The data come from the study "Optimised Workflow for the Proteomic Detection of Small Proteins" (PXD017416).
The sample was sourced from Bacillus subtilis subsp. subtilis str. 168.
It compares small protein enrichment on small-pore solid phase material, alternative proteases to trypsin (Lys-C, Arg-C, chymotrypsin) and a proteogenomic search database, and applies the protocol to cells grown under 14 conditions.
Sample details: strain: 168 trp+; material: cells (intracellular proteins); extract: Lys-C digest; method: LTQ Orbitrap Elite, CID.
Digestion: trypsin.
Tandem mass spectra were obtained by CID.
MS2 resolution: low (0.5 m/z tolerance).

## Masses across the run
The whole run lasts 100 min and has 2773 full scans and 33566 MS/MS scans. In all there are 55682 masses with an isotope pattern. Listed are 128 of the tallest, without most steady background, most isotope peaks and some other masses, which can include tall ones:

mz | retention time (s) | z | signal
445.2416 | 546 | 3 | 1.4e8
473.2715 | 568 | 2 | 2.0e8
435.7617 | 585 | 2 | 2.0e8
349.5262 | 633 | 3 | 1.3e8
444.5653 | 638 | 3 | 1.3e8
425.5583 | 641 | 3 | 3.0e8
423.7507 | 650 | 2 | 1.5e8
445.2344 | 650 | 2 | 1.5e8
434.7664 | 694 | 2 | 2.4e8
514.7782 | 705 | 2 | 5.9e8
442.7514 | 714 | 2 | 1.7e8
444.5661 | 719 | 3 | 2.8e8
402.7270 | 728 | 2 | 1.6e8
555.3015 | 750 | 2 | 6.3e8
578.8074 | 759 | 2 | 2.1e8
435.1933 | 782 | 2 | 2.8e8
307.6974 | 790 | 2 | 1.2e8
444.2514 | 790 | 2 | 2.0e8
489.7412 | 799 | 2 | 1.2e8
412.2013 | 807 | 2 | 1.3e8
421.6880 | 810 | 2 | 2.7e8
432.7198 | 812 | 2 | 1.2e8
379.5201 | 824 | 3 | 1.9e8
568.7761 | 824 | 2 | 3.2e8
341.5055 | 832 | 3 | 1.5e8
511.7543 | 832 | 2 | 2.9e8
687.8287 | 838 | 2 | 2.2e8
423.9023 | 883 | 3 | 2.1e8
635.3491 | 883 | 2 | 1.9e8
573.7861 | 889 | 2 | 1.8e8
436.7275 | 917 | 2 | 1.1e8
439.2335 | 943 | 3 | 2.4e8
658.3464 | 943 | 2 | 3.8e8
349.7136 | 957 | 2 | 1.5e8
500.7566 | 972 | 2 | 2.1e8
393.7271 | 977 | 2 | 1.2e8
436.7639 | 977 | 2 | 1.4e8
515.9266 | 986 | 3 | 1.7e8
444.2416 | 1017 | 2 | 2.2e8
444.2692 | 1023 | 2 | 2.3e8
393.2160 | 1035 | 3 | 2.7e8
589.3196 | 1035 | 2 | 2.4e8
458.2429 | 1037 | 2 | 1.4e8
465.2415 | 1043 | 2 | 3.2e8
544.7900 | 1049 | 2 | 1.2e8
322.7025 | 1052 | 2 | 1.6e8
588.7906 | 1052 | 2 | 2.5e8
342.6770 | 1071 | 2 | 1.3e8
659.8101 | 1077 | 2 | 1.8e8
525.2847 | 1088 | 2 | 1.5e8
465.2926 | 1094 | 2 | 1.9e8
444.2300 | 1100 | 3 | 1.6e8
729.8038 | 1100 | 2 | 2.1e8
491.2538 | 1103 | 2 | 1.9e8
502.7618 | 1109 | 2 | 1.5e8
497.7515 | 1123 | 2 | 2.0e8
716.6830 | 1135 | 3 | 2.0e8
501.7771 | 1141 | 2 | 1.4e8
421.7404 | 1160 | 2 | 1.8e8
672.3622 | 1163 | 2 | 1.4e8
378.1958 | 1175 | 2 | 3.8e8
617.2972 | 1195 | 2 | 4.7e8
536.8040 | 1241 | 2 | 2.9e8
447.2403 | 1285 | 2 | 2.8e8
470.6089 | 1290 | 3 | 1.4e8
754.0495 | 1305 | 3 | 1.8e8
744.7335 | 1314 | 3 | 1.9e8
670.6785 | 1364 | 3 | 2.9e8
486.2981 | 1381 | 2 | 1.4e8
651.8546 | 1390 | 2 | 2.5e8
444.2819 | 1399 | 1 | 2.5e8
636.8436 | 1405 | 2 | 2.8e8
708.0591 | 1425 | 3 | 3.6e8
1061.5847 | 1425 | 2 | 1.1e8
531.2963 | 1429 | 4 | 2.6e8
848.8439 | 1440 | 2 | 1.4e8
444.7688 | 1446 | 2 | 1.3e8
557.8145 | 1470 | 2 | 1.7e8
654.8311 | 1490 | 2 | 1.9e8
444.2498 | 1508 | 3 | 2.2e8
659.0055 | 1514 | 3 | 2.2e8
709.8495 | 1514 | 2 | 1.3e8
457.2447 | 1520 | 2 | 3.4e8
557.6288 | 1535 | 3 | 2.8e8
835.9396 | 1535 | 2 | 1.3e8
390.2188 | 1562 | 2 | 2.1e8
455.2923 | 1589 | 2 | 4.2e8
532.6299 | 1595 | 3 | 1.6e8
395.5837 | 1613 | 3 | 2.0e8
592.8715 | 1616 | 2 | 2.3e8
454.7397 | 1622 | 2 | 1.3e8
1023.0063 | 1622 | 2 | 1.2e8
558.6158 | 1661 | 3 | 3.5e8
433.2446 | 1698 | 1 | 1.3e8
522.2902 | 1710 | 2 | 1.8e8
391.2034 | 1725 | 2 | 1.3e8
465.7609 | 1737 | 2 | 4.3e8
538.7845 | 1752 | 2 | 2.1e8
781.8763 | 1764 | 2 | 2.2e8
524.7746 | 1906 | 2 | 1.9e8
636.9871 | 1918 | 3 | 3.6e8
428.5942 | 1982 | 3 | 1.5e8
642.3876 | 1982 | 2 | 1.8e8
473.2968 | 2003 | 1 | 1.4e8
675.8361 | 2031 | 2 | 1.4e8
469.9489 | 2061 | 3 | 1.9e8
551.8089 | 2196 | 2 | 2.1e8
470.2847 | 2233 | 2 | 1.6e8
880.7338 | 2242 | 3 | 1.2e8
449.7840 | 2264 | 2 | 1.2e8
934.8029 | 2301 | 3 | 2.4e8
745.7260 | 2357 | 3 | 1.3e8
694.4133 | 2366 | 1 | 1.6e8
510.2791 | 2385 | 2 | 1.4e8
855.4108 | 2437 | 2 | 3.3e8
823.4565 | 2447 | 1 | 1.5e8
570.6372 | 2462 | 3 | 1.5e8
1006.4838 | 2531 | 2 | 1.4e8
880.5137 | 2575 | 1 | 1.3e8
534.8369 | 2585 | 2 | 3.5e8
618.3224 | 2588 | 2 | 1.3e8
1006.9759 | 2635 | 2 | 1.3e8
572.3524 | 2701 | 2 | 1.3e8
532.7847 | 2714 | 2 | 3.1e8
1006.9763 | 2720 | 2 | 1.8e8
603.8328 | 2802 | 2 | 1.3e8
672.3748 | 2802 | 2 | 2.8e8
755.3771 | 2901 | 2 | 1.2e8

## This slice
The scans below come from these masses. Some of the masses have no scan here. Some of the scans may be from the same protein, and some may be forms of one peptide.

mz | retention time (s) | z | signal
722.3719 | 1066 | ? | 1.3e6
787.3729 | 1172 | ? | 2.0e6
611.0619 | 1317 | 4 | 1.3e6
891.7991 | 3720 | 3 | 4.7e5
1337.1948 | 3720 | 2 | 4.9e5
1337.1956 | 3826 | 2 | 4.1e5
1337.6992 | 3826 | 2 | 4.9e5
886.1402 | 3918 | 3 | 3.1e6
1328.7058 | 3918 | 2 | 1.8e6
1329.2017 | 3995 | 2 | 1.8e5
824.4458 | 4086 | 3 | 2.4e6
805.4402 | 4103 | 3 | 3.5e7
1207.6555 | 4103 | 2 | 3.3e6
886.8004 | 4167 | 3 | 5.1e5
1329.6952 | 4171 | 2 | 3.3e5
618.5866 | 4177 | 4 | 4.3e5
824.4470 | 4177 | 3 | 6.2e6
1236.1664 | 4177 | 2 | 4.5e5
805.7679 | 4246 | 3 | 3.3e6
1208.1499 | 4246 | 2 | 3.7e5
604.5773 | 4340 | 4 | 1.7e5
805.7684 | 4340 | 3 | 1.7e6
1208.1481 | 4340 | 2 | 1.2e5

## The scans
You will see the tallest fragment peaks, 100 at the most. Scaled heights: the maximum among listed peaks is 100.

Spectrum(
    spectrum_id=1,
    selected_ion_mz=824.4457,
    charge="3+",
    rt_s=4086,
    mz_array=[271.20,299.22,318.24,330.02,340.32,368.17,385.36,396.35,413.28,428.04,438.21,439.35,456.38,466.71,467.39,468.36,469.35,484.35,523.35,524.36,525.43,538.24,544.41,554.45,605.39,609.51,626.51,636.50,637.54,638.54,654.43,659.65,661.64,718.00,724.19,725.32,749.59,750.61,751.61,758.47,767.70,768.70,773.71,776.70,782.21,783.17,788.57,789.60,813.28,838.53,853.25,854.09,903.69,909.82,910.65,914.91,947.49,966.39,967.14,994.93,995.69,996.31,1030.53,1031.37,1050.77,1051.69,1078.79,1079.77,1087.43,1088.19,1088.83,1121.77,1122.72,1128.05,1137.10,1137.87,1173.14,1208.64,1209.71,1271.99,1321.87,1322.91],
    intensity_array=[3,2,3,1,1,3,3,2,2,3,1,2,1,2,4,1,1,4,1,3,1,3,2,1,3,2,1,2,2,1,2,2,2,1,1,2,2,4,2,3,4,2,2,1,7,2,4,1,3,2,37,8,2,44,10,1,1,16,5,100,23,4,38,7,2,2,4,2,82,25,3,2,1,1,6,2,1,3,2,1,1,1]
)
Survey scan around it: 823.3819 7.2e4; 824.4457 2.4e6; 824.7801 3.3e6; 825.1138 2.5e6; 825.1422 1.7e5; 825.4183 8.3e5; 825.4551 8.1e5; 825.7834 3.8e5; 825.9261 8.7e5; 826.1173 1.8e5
First choice: AGAVNAGLLAAQILSAFDED(+57.02)LARK (confidence 40%); alternatively AGAVNAGLLAAQILSAFDE(+57.02)DLARK (confidence 20%)
Same sequence; the site is what is uncertain.
Ion assignments under the best match: 299.22 (b4), 385.36 (a5), 396.35 (b5-NH3), 413.28 (b5), 467.39 (b6-NH3), 468.36 (b6-NH3 M+1), 484.35 (b6), 524.36 (b7-NH3), 525.43 (b7-NH3 M+1), 637.54 (b8-NH3), 638.54 (b8-NH3 M+1), 654.43 (b8), 661.64 (y11 2+), 749.59 (b9-H2O), 750.61 (b9-NH3), 751.61 (b9-NH3 M+1), 767.70 (b9), 768.70 (b9 M+1), 788.57 (y6), 789.60 (y6 M+1), 853.25 (y15 2+), 909.82 (y16 2+), 966.39 (y17 2+), 994.93 (y18 2+), 1030.53 (y19 2+), 1087.43 (y20 2+), 1121.77 (y9), 1122.72 (y9 M+1), 1208.64 (y10), 1209.71 (y10 M+1)

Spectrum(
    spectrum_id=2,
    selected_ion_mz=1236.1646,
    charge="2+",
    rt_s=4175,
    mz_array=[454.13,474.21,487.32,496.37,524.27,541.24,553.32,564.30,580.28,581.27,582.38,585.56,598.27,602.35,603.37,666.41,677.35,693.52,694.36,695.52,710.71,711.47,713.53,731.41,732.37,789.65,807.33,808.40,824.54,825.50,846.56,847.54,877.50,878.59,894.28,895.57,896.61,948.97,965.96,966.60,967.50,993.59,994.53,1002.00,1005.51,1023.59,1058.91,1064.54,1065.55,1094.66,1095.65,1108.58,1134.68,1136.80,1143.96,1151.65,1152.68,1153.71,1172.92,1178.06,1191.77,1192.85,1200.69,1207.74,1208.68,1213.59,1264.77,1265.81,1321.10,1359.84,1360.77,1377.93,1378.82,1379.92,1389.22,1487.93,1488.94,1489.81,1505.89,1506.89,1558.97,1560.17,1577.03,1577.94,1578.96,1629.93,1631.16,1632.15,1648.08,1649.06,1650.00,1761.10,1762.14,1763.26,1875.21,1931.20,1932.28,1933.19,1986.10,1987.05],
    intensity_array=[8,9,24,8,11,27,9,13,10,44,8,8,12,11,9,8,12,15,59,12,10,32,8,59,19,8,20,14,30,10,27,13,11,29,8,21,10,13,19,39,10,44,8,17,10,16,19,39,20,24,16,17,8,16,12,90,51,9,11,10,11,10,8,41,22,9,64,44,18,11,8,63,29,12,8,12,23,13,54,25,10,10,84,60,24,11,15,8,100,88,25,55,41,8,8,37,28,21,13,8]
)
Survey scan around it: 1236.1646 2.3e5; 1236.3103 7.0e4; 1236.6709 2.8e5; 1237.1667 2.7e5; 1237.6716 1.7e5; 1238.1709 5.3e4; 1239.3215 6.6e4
First choice: no reliable match

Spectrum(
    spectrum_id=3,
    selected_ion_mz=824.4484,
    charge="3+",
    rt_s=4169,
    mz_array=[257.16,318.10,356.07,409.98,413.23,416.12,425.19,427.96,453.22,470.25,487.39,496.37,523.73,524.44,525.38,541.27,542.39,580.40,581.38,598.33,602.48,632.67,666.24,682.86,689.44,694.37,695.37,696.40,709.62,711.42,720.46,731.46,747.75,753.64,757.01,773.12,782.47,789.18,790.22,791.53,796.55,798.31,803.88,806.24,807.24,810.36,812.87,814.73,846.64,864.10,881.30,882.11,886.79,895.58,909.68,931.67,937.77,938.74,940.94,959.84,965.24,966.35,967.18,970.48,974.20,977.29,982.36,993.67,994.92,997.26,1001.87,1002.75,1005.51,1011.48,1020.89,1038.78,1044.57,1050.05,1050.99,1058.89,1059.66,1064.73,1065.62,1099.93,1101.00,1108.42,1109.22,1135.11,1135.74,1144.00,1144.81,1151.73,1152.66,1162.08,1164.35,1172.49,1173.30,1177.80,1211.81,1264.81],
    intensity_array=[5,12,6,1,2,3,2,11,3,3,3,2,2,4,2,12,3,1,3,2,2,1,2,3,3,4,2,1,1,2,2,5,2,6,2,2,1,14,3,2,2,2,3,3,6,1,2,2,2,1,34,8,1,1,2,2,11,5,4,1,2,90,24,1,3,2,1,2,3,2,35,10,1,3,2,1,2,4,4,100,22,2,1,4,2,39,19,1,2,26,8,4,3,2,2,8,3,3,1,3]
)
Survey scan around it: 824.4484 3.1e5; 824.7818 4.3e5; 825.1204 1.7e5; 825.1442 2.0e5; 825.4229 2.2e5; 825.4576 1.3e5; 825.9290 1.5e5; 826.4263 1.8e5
First choice: (+57.02)-AGAVNAGLLAAQILSAFDEDLARK (confidence 80%)
Ion assignments: 257.16 (b3), 453.22 (b5-NH3), 470.25 (b5), 487.39 (y4), 541.27 (b6), 542.39 (b6 M+1), 598.33 (b7), 689.44 (y12 2+), 694.37 (b8-NH3), 695.37 (b8-NH3 M+1), 711.42 (b8), 731.46 (y6), 753.64 (y13 2+), 789.18 (y14 2+), 846.64 (y7), 881.30 (y16 2+), 937.77 (y17 2+), 966.35 (y18 2+), 1001.87 (y19 2+), 1058.89 (y20 2+), 1064.73 (y9), 1065.62 (y9 M+1), 1108.42 (y21 2+), 1144.00 (y22 2+), 1151.73 (y10), 1152.66 (y10 M+1), 1264.81 (y11)

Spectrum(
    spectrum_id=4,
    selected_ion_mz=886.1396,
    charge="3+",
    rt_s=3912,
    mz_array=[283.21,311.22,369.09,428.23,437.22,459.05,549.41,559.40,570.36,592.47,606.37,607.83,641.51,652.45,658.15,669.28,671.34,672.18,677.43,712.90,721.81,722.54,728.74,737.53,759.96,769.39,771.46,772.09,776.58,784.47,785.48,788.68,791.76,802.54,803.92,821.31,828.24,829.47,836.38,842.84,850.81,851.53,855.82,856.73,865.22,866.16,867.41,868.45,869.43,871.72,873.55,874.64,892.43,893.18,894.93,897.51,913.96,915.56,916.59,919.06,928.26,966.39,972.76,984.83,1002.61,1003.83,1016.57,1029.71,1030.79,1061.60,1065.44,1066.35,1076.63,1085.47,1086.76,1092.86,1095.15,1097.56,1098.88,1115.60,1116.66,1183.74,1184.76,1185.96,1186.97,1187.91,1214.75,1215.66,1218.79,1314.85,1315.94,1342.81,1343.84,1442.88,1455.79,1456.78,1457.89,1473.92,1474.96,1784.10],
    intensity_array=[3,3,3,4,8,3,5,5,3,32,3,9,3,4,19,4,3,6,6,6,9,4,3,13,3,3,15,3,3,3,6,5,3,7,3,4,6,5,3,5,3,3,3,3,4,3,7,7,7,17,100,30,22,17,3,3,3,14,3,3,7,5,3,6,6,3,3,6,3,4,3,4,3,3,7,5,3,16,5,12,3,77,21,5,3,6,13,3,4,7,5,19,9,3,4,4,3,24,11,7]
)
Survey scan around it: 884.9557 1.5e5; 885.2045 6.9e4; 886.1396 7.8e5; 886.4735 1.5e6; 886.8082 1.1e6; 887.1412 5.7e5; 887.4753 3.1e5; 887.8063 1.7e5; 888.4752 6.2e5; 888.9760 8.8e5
First choice: ALNGMDSLLSIVQMPGGVPVATTSIGK (confidence 99%)
Ion assignments: 592.47 (y13 2+), 606.37 (y6), 607.83 (b12 2+), 658.15 (y14 2+), 671.34 (b7-H2O), 677.43 (y7), 721.81 (y15 2+), 737.53 (b14 2+), 771.46 (y16 2+), 776.58 (y8), 784.47 (b8-H2O), 785.48 (b8-NH3), 802.54 (b8), 828.24 (y17 2+), 871.72 (y18 2+), 873.55 (y9), 874.64 (y9 M+1), 892.43 (b18 2+), 897.51 (b9-H2O), 915.56 (b9), 916.59 (b9 M+1), 928.26 (y19 2+), 972.76 (y10), 984.83 (y20 2+), 1002.61 (b10), 1029.71 (y11), 1030.79 (y11 M+1), 1086.76 (y12), 1097.56 (b11-H2O), 1115.60 (b11), 1116.66 (b11 M+1), 1183.74 (y13), 1184.76 (y13 M+1), 1214.75 (b12), 1215.66 (b12 M+1), 1314.85 (y14), 1315.94 (y14 M+1), 1342.81 (b13), 1343.84 (b13 M+1), 1442.88 (y15), 1455.79 (b14-H2O), 1456.78 (b14-NH3), 1457.89 (b14-NH3 M+1), 1473.92 (b14), 1474.96 (b14 M+1), 1784.10 (b18)

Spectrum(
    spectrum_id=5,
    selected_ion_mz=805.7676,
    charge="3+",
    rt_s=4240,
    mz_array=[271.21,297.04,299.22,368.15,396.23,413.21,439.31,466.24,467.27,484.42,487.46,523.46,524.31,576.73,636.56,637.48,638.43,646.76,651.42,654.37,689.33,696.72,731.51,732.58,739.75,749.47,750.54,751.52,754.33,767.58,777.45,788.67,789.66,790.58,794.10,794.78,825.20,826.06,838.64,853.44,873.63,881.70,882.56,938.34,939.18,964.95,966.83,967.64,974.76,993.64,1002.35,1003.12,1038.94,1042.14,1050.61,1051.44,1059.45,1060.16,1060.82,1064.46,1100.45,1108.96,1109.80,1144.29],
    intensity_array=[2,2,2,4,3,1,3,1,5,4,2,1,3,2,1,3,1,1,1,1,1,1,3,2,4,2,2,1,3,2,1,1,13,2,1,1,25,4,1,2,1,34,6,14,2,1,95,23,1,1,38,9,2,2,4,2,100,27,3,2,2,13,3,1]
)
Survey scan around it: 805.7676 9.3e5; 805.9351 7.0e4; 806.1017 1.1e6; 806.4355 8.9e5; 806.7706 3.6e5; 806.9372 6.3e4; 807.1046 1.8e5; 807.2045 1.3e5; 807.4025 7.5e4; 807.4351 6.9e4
First choice: AGAVNAGLLAAQ(+0.98)ILSAFDEDLARK (confidence 95%)
Ion assignments: 299.22 (b4), 396.23 (b5-NH3), 467.27 (b6-NH3), 484.42 (b6), 524.31 (b7-NH3), 731.51 (y6), 739.75 (y21 3+), 750.54 (b9-NH3), 789.66 (y14 2+), 825.20 (y15 2+), 881.70 (y16 2+), 938.34 (y17 2+), 966.83 (y18 2+), 1002.35 (y19 2+), 1059.45 (y20 2+), 1108.96 (y21 2+)

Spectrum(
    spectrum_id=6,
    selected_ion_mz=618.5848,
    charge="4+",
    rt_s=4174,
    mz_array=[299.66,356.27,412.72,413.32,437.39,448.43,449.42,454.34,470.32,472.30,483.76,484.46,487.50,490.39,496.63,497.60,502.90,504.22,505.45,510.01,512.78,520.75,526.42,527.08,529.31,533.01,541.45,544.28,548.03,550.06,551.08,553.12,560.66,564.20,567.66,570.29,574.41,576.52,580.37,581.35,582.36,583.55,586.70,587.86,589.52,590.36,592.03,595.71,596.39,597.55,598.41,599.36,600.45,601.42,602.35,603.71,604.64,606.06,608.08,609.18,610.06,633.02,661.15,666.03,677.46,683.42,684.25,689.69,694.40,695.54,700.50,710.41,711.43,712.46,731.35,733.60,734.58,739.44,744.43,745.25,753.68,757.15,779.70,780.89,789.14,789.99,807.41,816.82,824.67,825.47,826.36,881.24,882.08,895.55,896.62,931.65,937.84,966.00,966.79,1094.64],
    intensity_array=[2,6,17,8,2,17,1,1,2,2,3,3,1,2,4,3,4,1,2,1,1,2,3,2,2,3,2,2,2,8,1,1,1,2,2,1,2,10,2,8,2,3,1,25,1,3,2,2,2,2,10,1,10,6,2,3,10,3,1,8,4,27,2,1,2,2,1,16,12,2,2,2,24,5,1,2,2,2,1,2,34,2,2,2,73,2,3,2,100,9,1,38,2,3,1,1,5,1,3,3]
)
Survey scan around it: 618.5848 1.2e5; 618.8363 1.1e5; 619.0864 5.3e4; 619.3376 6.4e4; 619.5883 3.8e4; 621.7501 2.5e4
First choice: (+57.02)-AGAVNAGLLAAQILSAFDEDLARK (confidence 65%)
Ion assignments: 412.72 (b9 2+), 448.43 (b10 2+), 548.03 (b12 2+), 576.52 (y10 2+), 580.37 (b7-H2O), 581.35 (b7-NH3), 582.36 (b7-NH3 M+1), 587.86 (y16 3+), 598.41 (b7), 599.36 (b7 M+1), 604.64 (b13 2+), 633.02 (y11 2+), 689.69 (y12 2+), 694.40 (b8-NH3), 695.54 (b8-NH3 M+1), 711.43 (b8), 712.46 (b8 M+1), 753.68 (y13 2+), 789.14 (y14 2+), 824.67 (y15 2+ or b9), 881.24 (y16 2+), 895.55 (b10), 896.62 (b10 M+1), 937.84 (y17 2+), 1094.64 (b12)

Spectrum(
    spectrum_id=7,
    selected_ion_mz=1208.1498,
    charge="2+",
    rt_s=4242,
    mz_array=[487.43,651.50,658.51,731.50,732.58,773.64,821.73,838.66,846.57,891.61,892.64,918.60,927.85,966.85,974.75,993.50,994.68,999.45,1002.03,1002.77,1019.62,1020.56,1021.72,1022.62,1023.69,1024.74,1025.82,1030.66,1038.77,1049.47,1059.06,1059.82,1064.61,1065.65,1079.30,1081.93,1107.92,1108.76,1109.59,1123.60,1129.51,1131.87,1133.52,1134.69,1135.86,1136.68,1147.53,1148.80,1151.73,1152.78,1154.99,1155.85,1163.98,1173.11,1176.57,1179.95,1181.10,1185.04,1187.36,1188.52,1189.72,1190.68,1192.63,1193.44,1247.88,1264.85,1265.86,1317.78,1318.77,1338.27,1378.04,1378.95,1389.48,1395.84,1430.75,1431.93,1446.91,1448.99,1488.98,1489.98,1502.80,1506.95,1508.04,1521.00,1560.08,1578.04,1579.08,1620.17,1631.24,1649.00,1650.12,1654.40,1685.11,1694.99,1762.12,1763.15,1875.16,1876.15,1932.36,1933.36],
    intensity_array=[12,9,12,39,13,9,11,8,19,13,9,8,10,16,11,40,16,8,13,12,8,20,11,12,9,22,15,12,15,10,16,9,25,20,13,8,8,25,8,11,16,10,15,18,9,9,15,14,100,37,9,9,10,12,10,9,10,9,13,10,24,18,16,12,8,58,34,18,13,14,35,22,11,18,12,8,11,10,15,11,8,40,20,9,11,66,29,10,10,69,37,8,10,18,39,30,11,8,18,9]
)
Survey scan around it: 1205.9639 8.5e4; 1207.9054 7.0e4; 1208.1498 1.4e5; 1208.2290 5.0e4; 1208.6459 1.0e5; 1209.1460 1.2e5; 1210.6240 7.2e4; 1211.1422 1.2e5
Same neutral mass as scan 5, in a different charge state and at about the same time. Recurring here: scan 5's y6, y18 2+ and y21 2+.
First choice: AGAVNAGLLAAQ(+0.98)ILSAFDEDLARK (confidence 90%)
Ion assignments: 487.43 (y4), 731.50 (y6), 732.58 (y6 M+1), 838.66 (b10), 846.57 (y7), 891.61 (b11-H2O), 966.85 (y18 2+), 993.50 (y8), 994.68 (y8 M+1), 1038.77 (b12), 1064.61 (y9), 1065.65 (y9 M+1), 1108.76 (y21 2+), 1134.69 (y10-NH3 or b13-NH3), 1151.73 (y10), 1152.78 (y10 M+1), 1247.88 (b14-NH3), 1264.85 (b14 or y11), 1378.04 (y12), 1378.95 (y12 M+1), 1506.95 (y13), 1508.04 (y13 M+1), 1578.04 (y14), 1579.08 (y14 M+1), 1649.00 (y15), 1650.12 (y15 M+1), 1685.11 (b18), 1762.12 (y16), 1763.15 (y16 M+1), 1875.16 (y17), 1876.15 (y17 M+1)

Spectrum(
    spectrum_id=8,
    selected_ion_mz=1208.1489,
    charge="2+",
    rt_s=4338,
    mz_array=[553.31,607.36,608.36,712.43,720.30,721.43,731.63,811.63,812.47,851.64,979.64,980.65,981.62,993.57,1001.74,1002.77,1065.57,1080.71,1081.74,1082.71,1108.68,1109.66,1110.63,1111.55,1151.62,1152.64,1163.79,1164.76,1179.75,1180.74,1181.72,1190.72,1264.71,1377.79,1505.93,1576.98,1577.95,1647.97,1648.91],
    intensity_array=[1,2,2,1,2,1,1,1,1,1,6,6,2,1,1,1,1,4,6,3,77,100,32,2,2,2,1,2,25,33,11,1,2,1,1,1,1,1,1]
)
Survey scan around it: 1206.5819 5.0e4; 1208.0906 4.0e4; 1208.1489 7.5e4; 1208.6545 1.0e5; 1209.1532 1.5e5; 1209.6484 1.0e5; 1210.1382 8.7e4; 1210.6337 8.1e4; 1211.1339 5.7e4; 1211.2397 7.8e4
First choice: AGAVN(+0.98)AGLLAAQILSAFDEDLARK (confidence 65%); alternatively AGAVNAGLLAAQ(+0.98)ILSAFDEDLARK (confidence 15%)
Same sequence; the site is what is uncertain.
Ion assignments under the best match: 1108.68 (y21 2+)

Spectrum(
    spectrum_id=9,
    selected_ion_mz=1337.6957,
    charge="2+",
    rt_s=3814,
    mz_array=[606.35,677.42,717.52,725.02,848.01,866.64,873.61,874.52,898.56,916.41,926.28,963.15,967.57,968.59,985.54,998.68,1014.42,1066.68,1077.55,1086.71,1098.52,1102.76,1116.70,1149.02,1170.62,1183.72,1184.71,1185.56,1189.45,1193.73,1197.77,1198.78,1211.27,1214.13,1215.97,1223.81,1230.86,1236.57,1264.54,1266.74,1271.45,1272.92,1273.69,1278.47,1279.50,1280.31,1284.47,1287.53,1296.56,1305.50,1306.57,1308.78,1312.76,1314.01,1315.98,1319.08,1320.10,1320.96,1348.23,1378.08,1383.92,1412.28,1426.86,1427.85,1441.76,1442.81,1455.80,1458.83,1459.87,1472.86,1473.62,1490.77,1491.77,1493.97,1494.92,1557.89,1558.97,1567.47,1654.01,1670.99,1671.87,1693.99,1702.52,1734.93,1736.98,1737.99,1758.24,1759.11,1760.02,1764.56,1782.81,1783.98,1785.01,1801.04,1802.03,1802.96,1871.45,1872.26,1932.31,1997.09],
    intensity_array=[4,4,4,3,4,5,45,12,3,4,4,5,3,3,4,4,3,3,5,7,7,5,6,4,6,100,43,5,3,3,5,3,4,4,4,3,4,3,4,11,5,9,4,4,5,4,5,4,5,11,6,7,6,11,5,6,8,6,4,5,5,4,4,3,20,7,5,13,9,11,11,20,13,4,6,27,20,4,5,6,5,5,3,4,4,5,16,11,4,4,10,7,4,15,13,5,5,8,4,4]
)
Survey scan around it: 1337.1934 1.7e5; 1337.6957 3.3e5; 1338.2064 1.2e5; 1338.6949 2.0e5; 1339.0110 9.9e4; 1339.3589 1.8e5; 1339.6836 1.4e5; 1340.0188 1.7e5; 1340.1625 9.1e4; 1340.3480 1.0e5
First choice: ALN(+0.98)GMDSLLSIVQM(+15.99)PGGVPVATTSIGK selected as M+1 (confidence 90%)
Ion assignments: 606.35 (y6), 677.42 (y7), 873.61 (y9), 874.52 (y9 M+1), 898.56 (b9-H2O), 985.54 (b10-H2O), 1086.71 (y12), 1116.70 (b11), 1183.72 (y13), 1184.71 (y13 M+1), 1197.77 (b12-H2O), 1312.76 (y14-H2O), 1441.76 (y15-NH3), 1442.81 (y15-NH3 M+1), 1458.83 (y15), 1459.87 (y15 M+1), 1472.86 (b14-H2O), 1490.77 (b14), 1491.77 (b14 M+1), 1557.89 (y16), 1558.97 (y16 M+1), 1654.01 (y17-NH3), 1670.99 (y17), 1671.87 (y17 M+1), 1782.81 (b18-H2O), 1801.04 (b18), 1802.03 (b18 M+1), 1997.09 (b20)

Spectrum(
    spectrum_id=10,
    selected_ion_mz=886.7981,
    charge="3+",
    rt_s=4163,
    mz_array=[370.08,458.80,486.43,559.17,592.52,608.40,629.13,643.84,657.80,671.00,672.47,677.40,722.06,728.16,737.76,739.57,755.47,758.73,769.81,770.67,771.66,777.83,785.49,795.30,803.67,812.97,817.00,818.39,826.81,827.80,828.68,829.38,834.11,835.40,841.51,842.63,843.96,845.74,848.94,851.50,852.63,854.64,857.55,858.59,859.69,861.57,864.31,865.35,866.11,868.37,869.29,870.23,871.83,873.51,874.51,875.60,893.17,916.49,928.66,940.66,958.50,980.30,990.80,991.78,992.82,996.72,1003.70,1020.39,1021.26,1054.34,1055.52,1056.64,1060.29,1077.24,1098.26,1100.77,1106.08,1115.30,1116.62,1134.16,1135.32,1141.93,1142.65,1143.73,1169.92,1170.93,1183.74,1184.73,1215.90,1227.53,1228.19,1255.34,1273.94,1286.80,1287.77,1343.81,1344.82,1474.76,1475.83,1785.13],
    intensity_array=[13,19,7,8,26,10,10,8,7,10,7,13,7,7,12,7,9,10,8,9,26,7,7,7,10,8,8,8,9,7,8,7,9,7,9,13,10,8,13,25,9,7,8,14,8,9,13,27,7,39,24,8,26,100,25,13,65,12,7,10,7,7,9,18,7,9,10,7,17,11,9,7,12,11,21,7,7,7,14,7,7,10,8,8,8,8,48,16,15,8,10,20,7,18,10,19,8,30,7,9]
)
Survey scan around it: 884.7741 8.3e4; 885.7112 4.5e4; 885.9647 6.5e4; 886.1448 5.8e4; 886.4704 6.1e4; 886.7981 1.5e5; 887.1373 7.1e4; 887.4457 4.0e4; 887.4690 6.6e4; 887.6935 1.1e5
First choice: ALN(+0.98)GMDSLLSIVQMPGGVPVATTSIGK selected as M+1 (confidence 90%)
Ion assignments: 592.52 (y13 2+), 657.80 (y14 2+), 677.40 (y7), 722.06 (y15 2+), 771.66 (y16 2+), 785.49 (b8-H2O), 871.83 (y18 2+), 873.51 (y9), 874.51 (y9 M+1), 893.17 (b18 2+), 916.49 (b9), 1116.62 (b11), 1183.74 (y13), 1184.73 (y13 M+1), 1343.81 (b13), 1344.82 (b13 M+1), 1474.76 (b14), 1475.83 (b14 M+1)

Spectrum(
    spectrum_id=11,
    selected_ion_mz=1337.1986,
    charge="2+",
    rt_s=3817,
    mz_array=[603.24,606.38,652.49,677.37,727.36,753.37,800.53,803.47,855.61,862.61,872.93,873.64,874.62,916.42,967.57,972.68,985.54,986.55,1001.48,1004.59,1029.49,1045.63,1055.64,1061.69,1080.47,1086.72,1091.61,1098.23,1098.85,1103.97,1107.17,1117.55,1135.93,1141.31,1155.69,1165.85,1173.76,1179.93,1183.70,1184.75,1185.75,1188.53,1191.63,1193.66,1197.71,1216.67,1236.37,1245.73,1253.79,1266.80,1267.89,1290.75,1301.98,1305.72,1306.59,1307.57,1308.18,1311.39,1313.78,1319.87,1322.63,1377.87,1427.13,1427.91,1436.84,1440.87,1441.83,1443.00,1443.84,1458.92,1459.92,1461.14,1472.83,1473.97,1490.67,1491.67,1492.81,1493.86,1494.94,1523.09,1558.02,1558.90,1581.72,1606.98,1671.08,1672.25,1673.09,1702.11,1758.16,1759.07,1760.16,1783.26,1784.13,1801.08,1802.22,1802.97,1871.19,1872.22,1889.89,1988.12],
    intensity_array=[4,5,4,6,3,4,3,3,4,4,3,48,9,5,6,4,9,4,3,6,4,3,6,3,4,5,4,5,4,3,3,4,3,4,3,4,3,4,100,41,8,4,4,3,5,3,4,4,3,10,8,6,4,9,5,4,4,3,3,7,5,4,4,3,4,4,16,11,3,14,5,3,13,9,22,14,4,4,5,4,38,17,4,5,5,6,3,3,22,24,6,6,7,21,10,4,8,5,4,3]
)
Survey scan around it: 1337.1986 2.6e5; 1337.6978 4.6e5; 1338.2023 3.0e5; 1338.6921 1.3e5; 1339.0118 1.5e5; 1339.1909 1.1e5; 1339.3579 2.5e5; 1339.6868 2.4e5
Against scan 4, this peptide measures about 16.99 Da heavier. Recurring here: scan 4's y9, y10, y12 and y13. Moved by the same mass: that scan's b14 to 1490.67, b18 to 1801.08.
First choice: ALN(+0.98)GMDSLLSIVQM(+15.99)PGGVPVATTSIGK (confidence 85%)
Ion assignments: 803.47 (b8), 855.61 (y9-H2O), 873.64 (y9), 874.62 (y9 M+1), 972.68 (y10), 985.54 (b10-H2O), 1086.72 (y12), 1165.85 (y13-H2O), 1183.70 (y13), 1184.75 (y13 M+1), 1197.71 (b12-H2O), 1313.78 (y14-NH3), 1440.87 (y15-H2O), 1441.83 (y15-NH3), 1443.00 (y15-NH3 M+1), 1458.92 (y15), 1459.92 (y15 M+1), 1472.83 (b14-H2O), 1473.97 (b14-H2O M+1), 1490.67 (b14), 1491.67 (b14 M+1), 1558.02 (y16), 1558.90 (y16 M+1), 1671.08 (y17), 1672.25 (y17 M+1), 1758.16 (y18), 1759.07 (y18 M+1), 1801.08 (b18), 1802.22 (b18 M+1), 1871.19 (y19), 1872.22 (y19 M+1)

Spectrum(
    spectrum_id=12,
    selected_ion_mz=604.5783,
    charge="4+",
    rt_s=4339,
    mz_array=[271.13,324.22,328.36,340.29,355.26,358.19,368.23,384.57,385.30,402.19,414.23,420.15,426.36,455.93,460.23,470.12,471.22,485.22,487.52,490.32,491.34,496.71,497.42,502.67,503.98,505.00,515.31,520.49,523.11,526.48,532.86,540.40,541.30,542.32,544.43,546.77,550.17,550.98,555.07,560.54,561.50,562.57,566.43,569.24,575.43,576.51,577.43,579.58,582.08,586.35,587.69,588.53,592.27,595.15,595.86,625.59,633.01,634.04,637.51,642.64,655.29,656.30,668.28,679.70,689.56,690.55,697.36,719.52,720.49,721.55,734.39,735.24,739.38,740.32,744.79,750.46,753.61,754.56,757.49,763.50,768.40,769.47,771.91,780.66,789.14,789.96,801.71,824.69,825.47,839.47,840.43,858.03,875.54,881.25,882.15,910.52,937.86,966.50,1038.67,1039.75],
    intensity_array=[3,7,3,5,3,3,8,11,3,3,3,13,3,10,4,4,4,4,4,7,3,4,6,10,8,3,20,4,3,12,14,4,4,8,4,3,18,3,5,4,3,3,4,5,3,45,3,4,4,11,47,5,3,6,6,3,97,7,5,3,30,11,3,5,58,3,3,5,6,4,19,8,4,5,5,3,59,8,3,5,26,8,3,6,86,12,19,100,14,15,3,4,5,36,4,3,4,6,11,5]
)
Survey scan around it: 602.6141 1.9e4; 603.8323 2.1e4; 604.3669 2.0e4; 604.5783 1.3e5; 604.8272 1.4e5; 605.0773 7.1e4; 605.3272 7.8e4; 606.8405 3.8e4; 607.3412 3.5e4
First choice: AGAVN(+0.98)AGLLAAQILSAFDEDLARK (confidence 90%)
Ion assignments: 414.23 (b5), 455.93 (b11 2+), 485.22 (b6), 502.67 (y13 3+), 526.48 (y14 3+), 532.86 (y9 2+), 542.32 (b7), 550.17 (y15 3+), 576.51 (b13 2+), 587.69 (y16 3+), 633.01 (b14 2+), 655.29 (b8), 656.30 (b8 M+1), 689.56 (y12 2+), 753.61 (y13 2+), 768.40 (b9), 769.47 (b9 M+1), 789.14 (y14 2+), 824.69 (y15 2+), 839.47 (b10), 840.43 (b10 M+1), 881.25 (y16 2+), 910.52 (b11), 1038.67 (b12), 1039.75 (b12 M+1)

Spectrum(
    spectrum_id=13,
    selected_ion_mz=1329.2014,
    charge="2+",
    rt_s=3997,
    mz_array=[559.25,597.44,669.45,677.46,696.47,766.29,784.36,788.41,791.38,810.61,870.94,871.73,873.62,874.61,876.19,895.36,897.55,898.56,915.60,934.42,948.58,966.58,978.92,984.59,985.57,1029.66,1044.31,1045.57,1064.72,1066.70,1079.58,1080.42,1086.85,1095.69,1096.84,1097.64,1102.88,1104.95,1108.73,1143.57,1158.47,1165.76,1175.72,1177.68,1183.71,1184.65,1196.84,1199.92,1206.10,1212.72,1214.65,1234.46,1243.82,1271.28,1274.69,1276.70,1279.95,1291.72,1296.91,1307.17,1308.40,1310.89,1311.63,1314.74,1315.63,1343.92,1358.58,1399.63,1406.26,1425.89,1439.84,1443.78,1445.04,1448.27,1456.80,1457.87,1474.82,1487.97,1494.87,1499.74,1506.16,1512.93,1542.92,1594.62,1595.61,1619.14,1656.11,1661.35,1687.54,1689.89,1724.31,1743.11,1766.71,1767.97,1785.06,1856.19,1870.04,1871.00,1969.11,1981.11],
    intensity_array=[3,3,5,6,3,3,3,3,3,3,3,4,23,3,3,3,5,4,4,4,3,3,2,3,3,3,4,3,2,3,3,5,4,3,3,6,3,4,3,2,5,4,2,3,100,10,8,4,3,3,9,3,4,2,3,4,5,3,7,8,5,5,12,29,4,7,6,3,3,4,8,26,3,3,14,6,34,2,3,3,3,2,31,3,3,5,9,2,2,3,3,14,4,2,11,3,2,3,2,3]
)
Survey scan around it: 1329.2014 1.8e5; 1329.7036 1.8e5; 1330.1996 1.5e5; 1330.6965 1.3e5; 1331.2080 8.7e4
Compared with scan 4, this peptide measures about 0.99 Da heavier. Shared peaks include scan 4's b9, b12, y7, y9, y11, y12, y13 and y14.
First choice: ALNGMDSLLSIVQ(+0.98)MPGGVPVATTSIGK (confidence 90%)
Ion assignments: 677.46 (y7), 784.36 (b8-H2O), 873.62 (y9), 874.61 (y9 M+1), 897.55 (b9-H2O), 915.60 (b9), 984.59 (b10-H2O), 1029.66 (y11), 1086.85 (y12), 1097.64 (b11-H2O), 1165.76 (y13-H2O), 1183.71 (y13), 1184.65 (y13 M+1), 1196.84 (b12-H2O), 1214.65 (b12), 1314.74 (y14), 1315.63 (y14 M+1), 1343.92 (b13), 1425.89 (y15-H2O), 1443.78 (y15), 1456.80 (b14-H2O), 1474.82 (b14), 1542.92 (y16), 1656.11 (y17), 1743.11 (y18), 1767.97 (b18-NH3), 1785.06 (b18), 1856.19 (y19), 1969.11 (y20), 1981.11 (b20)

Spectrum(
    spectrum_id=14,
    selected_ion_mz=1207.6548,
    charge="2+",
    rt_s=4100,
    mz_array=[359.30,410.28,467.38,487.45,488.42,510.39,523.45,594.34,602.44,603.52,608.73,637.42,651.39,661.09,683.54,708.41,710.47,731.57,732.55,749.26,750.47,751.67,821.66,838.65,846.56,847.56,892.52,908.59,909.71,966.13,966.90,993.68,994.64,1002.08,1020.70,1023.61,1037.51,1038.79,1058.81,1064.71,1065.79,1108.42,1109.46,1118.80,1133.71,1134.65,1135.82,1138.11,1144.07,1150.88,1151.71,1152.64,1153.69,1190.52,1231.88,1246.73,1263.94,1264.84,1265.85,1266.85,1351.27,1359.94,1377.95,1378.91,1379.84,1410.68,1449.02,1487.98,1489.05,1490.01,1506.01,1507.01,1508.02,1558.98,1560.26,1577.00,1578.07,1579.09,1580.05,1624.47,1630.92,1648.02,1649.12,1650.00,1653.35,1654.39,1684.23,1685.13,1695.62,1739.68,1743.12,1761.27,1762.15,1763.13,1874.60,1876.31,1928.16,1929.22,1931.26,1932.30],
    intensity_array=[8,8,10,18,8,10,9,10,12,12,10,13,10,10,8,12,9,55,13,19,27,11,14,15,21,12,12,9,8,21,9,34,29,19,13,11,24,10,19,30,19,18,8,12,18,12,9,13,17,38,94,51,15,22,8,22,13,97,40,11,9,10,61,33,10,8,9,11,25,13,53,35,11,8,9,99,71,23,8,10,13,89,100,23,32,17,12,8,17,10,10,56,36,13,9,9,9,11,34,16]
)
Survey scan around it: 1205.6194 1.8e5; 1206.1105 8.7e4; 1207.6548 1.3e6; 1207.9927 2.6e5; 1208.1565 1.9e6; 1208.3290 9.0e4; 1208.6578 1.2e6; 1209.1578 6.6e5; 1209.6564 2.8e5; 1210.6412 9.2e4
Relative to scan 7, this peptide measures about 0.99 Da lighter. Shared peaks include that scan's y4, y6, y7, y8, y9, y10, y12 and y21 2+.
First choice: AGAVNAGLLAAQILSAFDEDLARK (confidence 99%)
Ion assignments: 467.38 (b6-NH3), 487.45 (y4), 523.45 (b7-H2O), 602.44 (y5), 637.42 (b8-NH3), 731.57 (y6), 732.55 (y6 M+1), 821.66 (b10-NH3), 838.65 (b10), 846.56 (y7), 847.56 (y7 M+1), 909.71 (b11), 993.68 (y8), 1020.70 (b12-NH3), 1058.81 (y20 2+), 1064.71 (y9), 1065.79 (y9 M+1), 1108.42 (y21 2+), 1133.71 (y10-H2O or b13-NH3), 1144.07 (y22 2+), 1150.88 (b13), 1151.71 (y10), 1152.64 (y10 M+1), 1263.94 (b14), 1264.84 (y11), 1265.85 (y11 M+1), 1359.94 (y12-H2O), 1377.95 (y12), 1378.91 (y12 M+1), 1487.98 (y13-H2O), 1506.01 (y13), 1507.01 (y13 M+1), 1558.98 (y14-H2O), 1577.00 (y14), 1578.07 (y14 M+1), 1648.02 (y15), 1649.12 (y15 M+1), 1743.12 (y16-H2O), 1761.27 (y16), 1762.15 (y16 M+1), 1928.16 (b20), 1929.22 (b20 M+1), 1931.26 (y18), 1932.30 (y18 M+1)

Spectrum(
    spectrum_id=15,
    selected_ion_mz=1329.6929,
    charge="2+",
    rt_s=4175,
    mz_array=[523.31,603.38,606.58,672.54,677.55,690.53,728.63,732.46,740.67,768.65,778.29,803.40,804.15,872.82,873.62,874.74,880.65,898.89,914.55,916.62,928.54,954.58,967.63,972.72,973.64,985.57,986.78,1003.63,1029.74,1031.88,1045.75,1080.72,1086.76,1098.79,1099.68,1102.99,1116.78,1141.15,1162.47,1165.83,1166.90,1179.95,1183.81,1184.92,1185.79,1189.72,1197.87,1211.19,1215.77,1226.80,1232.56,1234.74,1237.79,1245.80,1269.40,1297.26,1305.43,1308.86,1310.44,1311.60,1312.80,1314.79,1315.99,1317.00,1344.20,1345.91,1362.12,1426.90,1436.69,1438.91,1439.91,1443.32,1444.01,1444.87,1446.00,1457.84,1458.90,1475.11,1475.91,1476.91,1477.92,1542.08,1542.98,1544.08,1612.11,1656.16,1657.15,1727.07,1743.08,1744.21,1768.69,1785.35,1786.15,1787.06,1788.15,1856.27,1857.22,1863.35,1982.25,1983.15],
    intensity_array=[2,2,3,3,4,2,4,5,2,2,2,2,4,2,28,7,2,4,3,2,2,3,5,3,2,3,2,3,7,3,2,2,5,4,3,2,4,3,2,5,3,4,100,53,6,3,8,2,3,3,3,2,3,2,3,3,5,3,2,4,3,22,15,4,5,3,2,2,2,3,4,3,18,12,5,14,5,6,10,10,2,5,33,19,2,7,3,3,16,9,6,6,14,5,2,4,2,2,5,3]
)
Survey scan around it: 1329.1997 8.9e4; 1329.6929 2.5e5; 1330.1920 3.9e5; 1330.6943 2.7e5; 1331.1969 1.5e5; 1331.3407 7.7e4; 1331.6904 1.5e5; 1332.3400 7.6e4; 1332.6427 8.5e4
Against scan 13, this peptide measures about 0.98 Da heavier. Recurring here: scan 13's y12, y13, y14, y15, y16, y17, y18 and y19.
First choice: ALN(+0.98)GMDSLLSIVQ(+0.98)MPGGVPVATTSIGK (confidence 95%)
Ion assignments: 603.38 (b6), 606.58 (y6), 672.54 (b7-H2O), 677.55 (y7), 690.53 (b7), 873.62 (y9), 874.74 (y9 M+1), 916.62 (b9), 972.72 (y10), 985.57 (b10-H2O), 1003.63 (b10), 1029.74 (y11), 1086.76 (y12), 1098.79 (b11-H2O), 1116.78 (b11), 1165.83 (y13-H2O), 1166.90 (y13-H2O M+1), 1183.81 (y13), 1184.92 (y13 M+1), 1197.87 (b12-H2O), 1215.77 (b12), 1237.79 (y25 2+), 1314.79 (y14), 1315.99 (y14 M+1), 1426.90 (y15-NH3), 1444.01 (y15), 1444.87 (y15 M+1), 1457.84 (b14-H2O), 1475.91 (b14), 1476.91 (b14 M+1), 1542.98 (y16), 1544.08 (y16 M+1), 1656.16 (y17), 1657.15 (y17 M+1), 1743.08 (y18), 1744.21 (y18 M+1), 1786.15 (b18), 1787.06 (b18 M+1), 1856.27 (y19), 1857.22 (y19 M+1), 1982.25 (b20), 1983.15 (b20 M+1)

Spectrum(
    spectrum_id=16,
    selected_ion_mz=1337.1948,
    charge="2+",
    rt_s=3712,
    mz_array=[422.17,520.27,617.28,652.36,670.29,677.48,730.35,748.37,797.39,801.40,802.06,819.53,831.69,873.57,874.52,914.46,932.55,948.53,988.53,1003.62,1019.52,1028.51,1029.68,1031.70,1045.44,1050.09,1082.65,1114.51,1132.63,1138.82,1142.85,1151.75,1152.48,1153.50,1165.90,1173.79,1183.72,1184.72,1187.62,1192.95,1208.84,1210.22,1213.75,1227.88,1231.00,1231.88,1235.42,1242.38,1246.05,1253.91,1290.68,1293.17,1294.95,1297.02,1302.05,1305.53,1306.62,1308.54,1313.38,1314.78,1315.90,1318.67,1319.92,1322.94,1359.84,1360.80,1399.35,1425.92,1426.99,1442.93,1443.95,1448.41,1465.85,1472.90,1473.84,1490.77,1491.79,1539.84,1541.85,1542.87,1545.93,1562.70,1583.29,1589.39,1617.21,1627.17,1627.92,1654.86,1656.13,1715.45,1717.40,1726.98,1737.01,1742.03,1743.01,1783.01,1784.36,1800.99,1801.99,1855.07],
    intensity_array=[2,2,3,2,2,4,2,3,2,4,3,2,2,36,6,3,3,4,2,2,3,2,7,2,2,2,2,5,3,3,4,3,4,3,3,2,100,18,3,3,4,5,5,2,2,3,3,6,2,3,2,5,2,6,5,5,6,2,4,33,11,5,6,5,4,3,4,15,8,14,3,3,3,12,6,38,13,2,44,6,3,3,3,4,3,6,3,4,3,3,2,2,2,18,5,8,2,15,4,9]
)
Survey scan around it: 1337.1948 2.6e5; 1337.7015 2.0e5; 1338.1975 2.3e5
Same precursor as scan 11, but 2 min earlier. A modification may sit on another residue here, which would move the fragments between the two sites. Recurring here: scan 11's b14, b18, y9 and y13.
First choice: ALN(+0.98)GM(+15.99)DSLLSIVQMPGGVPVATTSIGK (confidence 90%)
Ion assignments: 677.48 (y7), 801.40 (b8-H2O), 873.57 (y9), 874.52 (y9 M+1), 914.46 (b9-H2O), 932.55 (b9), 1019.52 (b10), 1029.68 (y11), 1114.51 (b11-H2O), 1132.63 (b11), 1183.72 (y13), 1184.72 (y13 M+1), 1213.75 (b12-H2O), 1314.78 (y14), 1315.90 (y14 M+1), 1359.84 (b13), 1360.80 (b13 M+1), 1425.92 (y15-NH3), 1426.99 (y15-NH3 M+1), 1442.93 (y15), 1443.95 (y15 M+1), 1472.90 (b14-H2O), 1490.77 (b14), 1491.79 (b14 M+1), 1541.85 (y16), 1542.87 (y16 M+1), 1627.92 (b16-NH3), 1742.03 (y18), 1743.01 (y18 M+1), 1783.01 (b18-H2O), 1800.99 (b18), 1801.99 (b18 M+1), 1855.07 (y19)

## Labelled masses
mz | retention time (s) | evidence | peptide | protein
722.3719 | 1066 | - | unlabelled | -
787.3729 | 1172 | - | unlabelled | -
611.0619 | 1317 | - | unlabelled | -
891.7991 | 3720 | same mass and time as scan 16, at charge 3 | ALN(+0.98)GM(+15.99)DSLLSIVQMPGGVPVATTSIGK | purE
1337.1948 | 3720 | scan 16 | ALN(+0.98)GM(+15.99)DSLLSIVQMPGGVPVATTSIGK | purE
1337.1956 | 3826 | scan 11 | ALN(+0.98)GMDSLLSIVQM(+15.99)PGGVPVATTSIGK | purE
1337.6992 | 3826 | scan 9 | ALN(+0.98)GMDSLLSIVQM(+15.99)PGGVPVATTSIGK selected as M+1 | purE
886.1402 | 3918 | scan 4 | ALNGMDSLLSIVQMPGGVPVATTSIGK | purE
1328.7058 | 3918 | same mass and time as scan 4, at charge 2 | ALNGMDSLLSIVQMPGGVPVATTSIGK | purE
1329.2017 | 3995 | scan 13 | ALNGMDSLLSIVQ(+0.98)MPGGVPVATTSIGK | purE
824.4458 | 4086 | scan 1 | AGAVNAGLLAAQILSAFDED(+57.02)LARK (only a guess) | purE, if the peptide is right
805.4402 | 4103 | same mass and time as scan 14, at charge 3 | AGAVNAGLLAAQILSAFDEDLARK | purE
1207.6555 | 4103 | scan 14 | AGAVNAGLLAAQILSAFDEDLARK | purE
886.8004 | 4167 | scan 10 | ALN(+0.98)GMDSLLSIVQMPGGVPVATTSIGK selected as M+1 | purE
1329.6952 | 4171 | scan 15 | ALN(+0.98)GMDSLLSIVQ(+0.98)MPGGVPVATTSIGK | purE
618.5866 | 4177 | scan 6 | (+57.02)-AGAVNAGLLAAQILSAFDEDLARK (uncertain) | purE, if the peptide is right
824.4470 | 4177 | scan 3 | (+57.02)-AGAVNAGLLAAQILSAFDEDLARK (uncertain) | purE, if the peptide is right
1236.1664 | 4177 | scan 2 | unlabelled | -
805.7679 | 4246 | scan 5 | AGAVNAGLLAAQ(+0.98)ILSAFDEDLARK | purE
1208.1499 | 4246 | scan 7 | AGAVNAGLLAAQ(+0.98)ILSAFDEDLARK | purE
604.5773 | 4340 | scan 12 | AGAVN(+0.98)AGLLAAQILSAFDEDLARK | purE
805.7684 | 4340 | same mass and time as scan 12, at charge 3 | AGAVN(+0.98)AGLLAAQILSAFDEDLARK | purE
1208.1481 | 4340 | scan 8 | AGAVN(+0.98)AGLLAAQILSAFDEDLARK (uncertain) | purE, if the peptide is right

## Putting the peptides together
- Scans 4, 5, 7, 9, 10, 11, 12, 13, 14, 15 and 16: 2 peptides of N5-carboxyaminoimidazole ribonucleotide mutase (purE, P12044). These scans cover residues 92-142 of its 162 residues. Scans 1, 3, 6 and 8 may belong here too.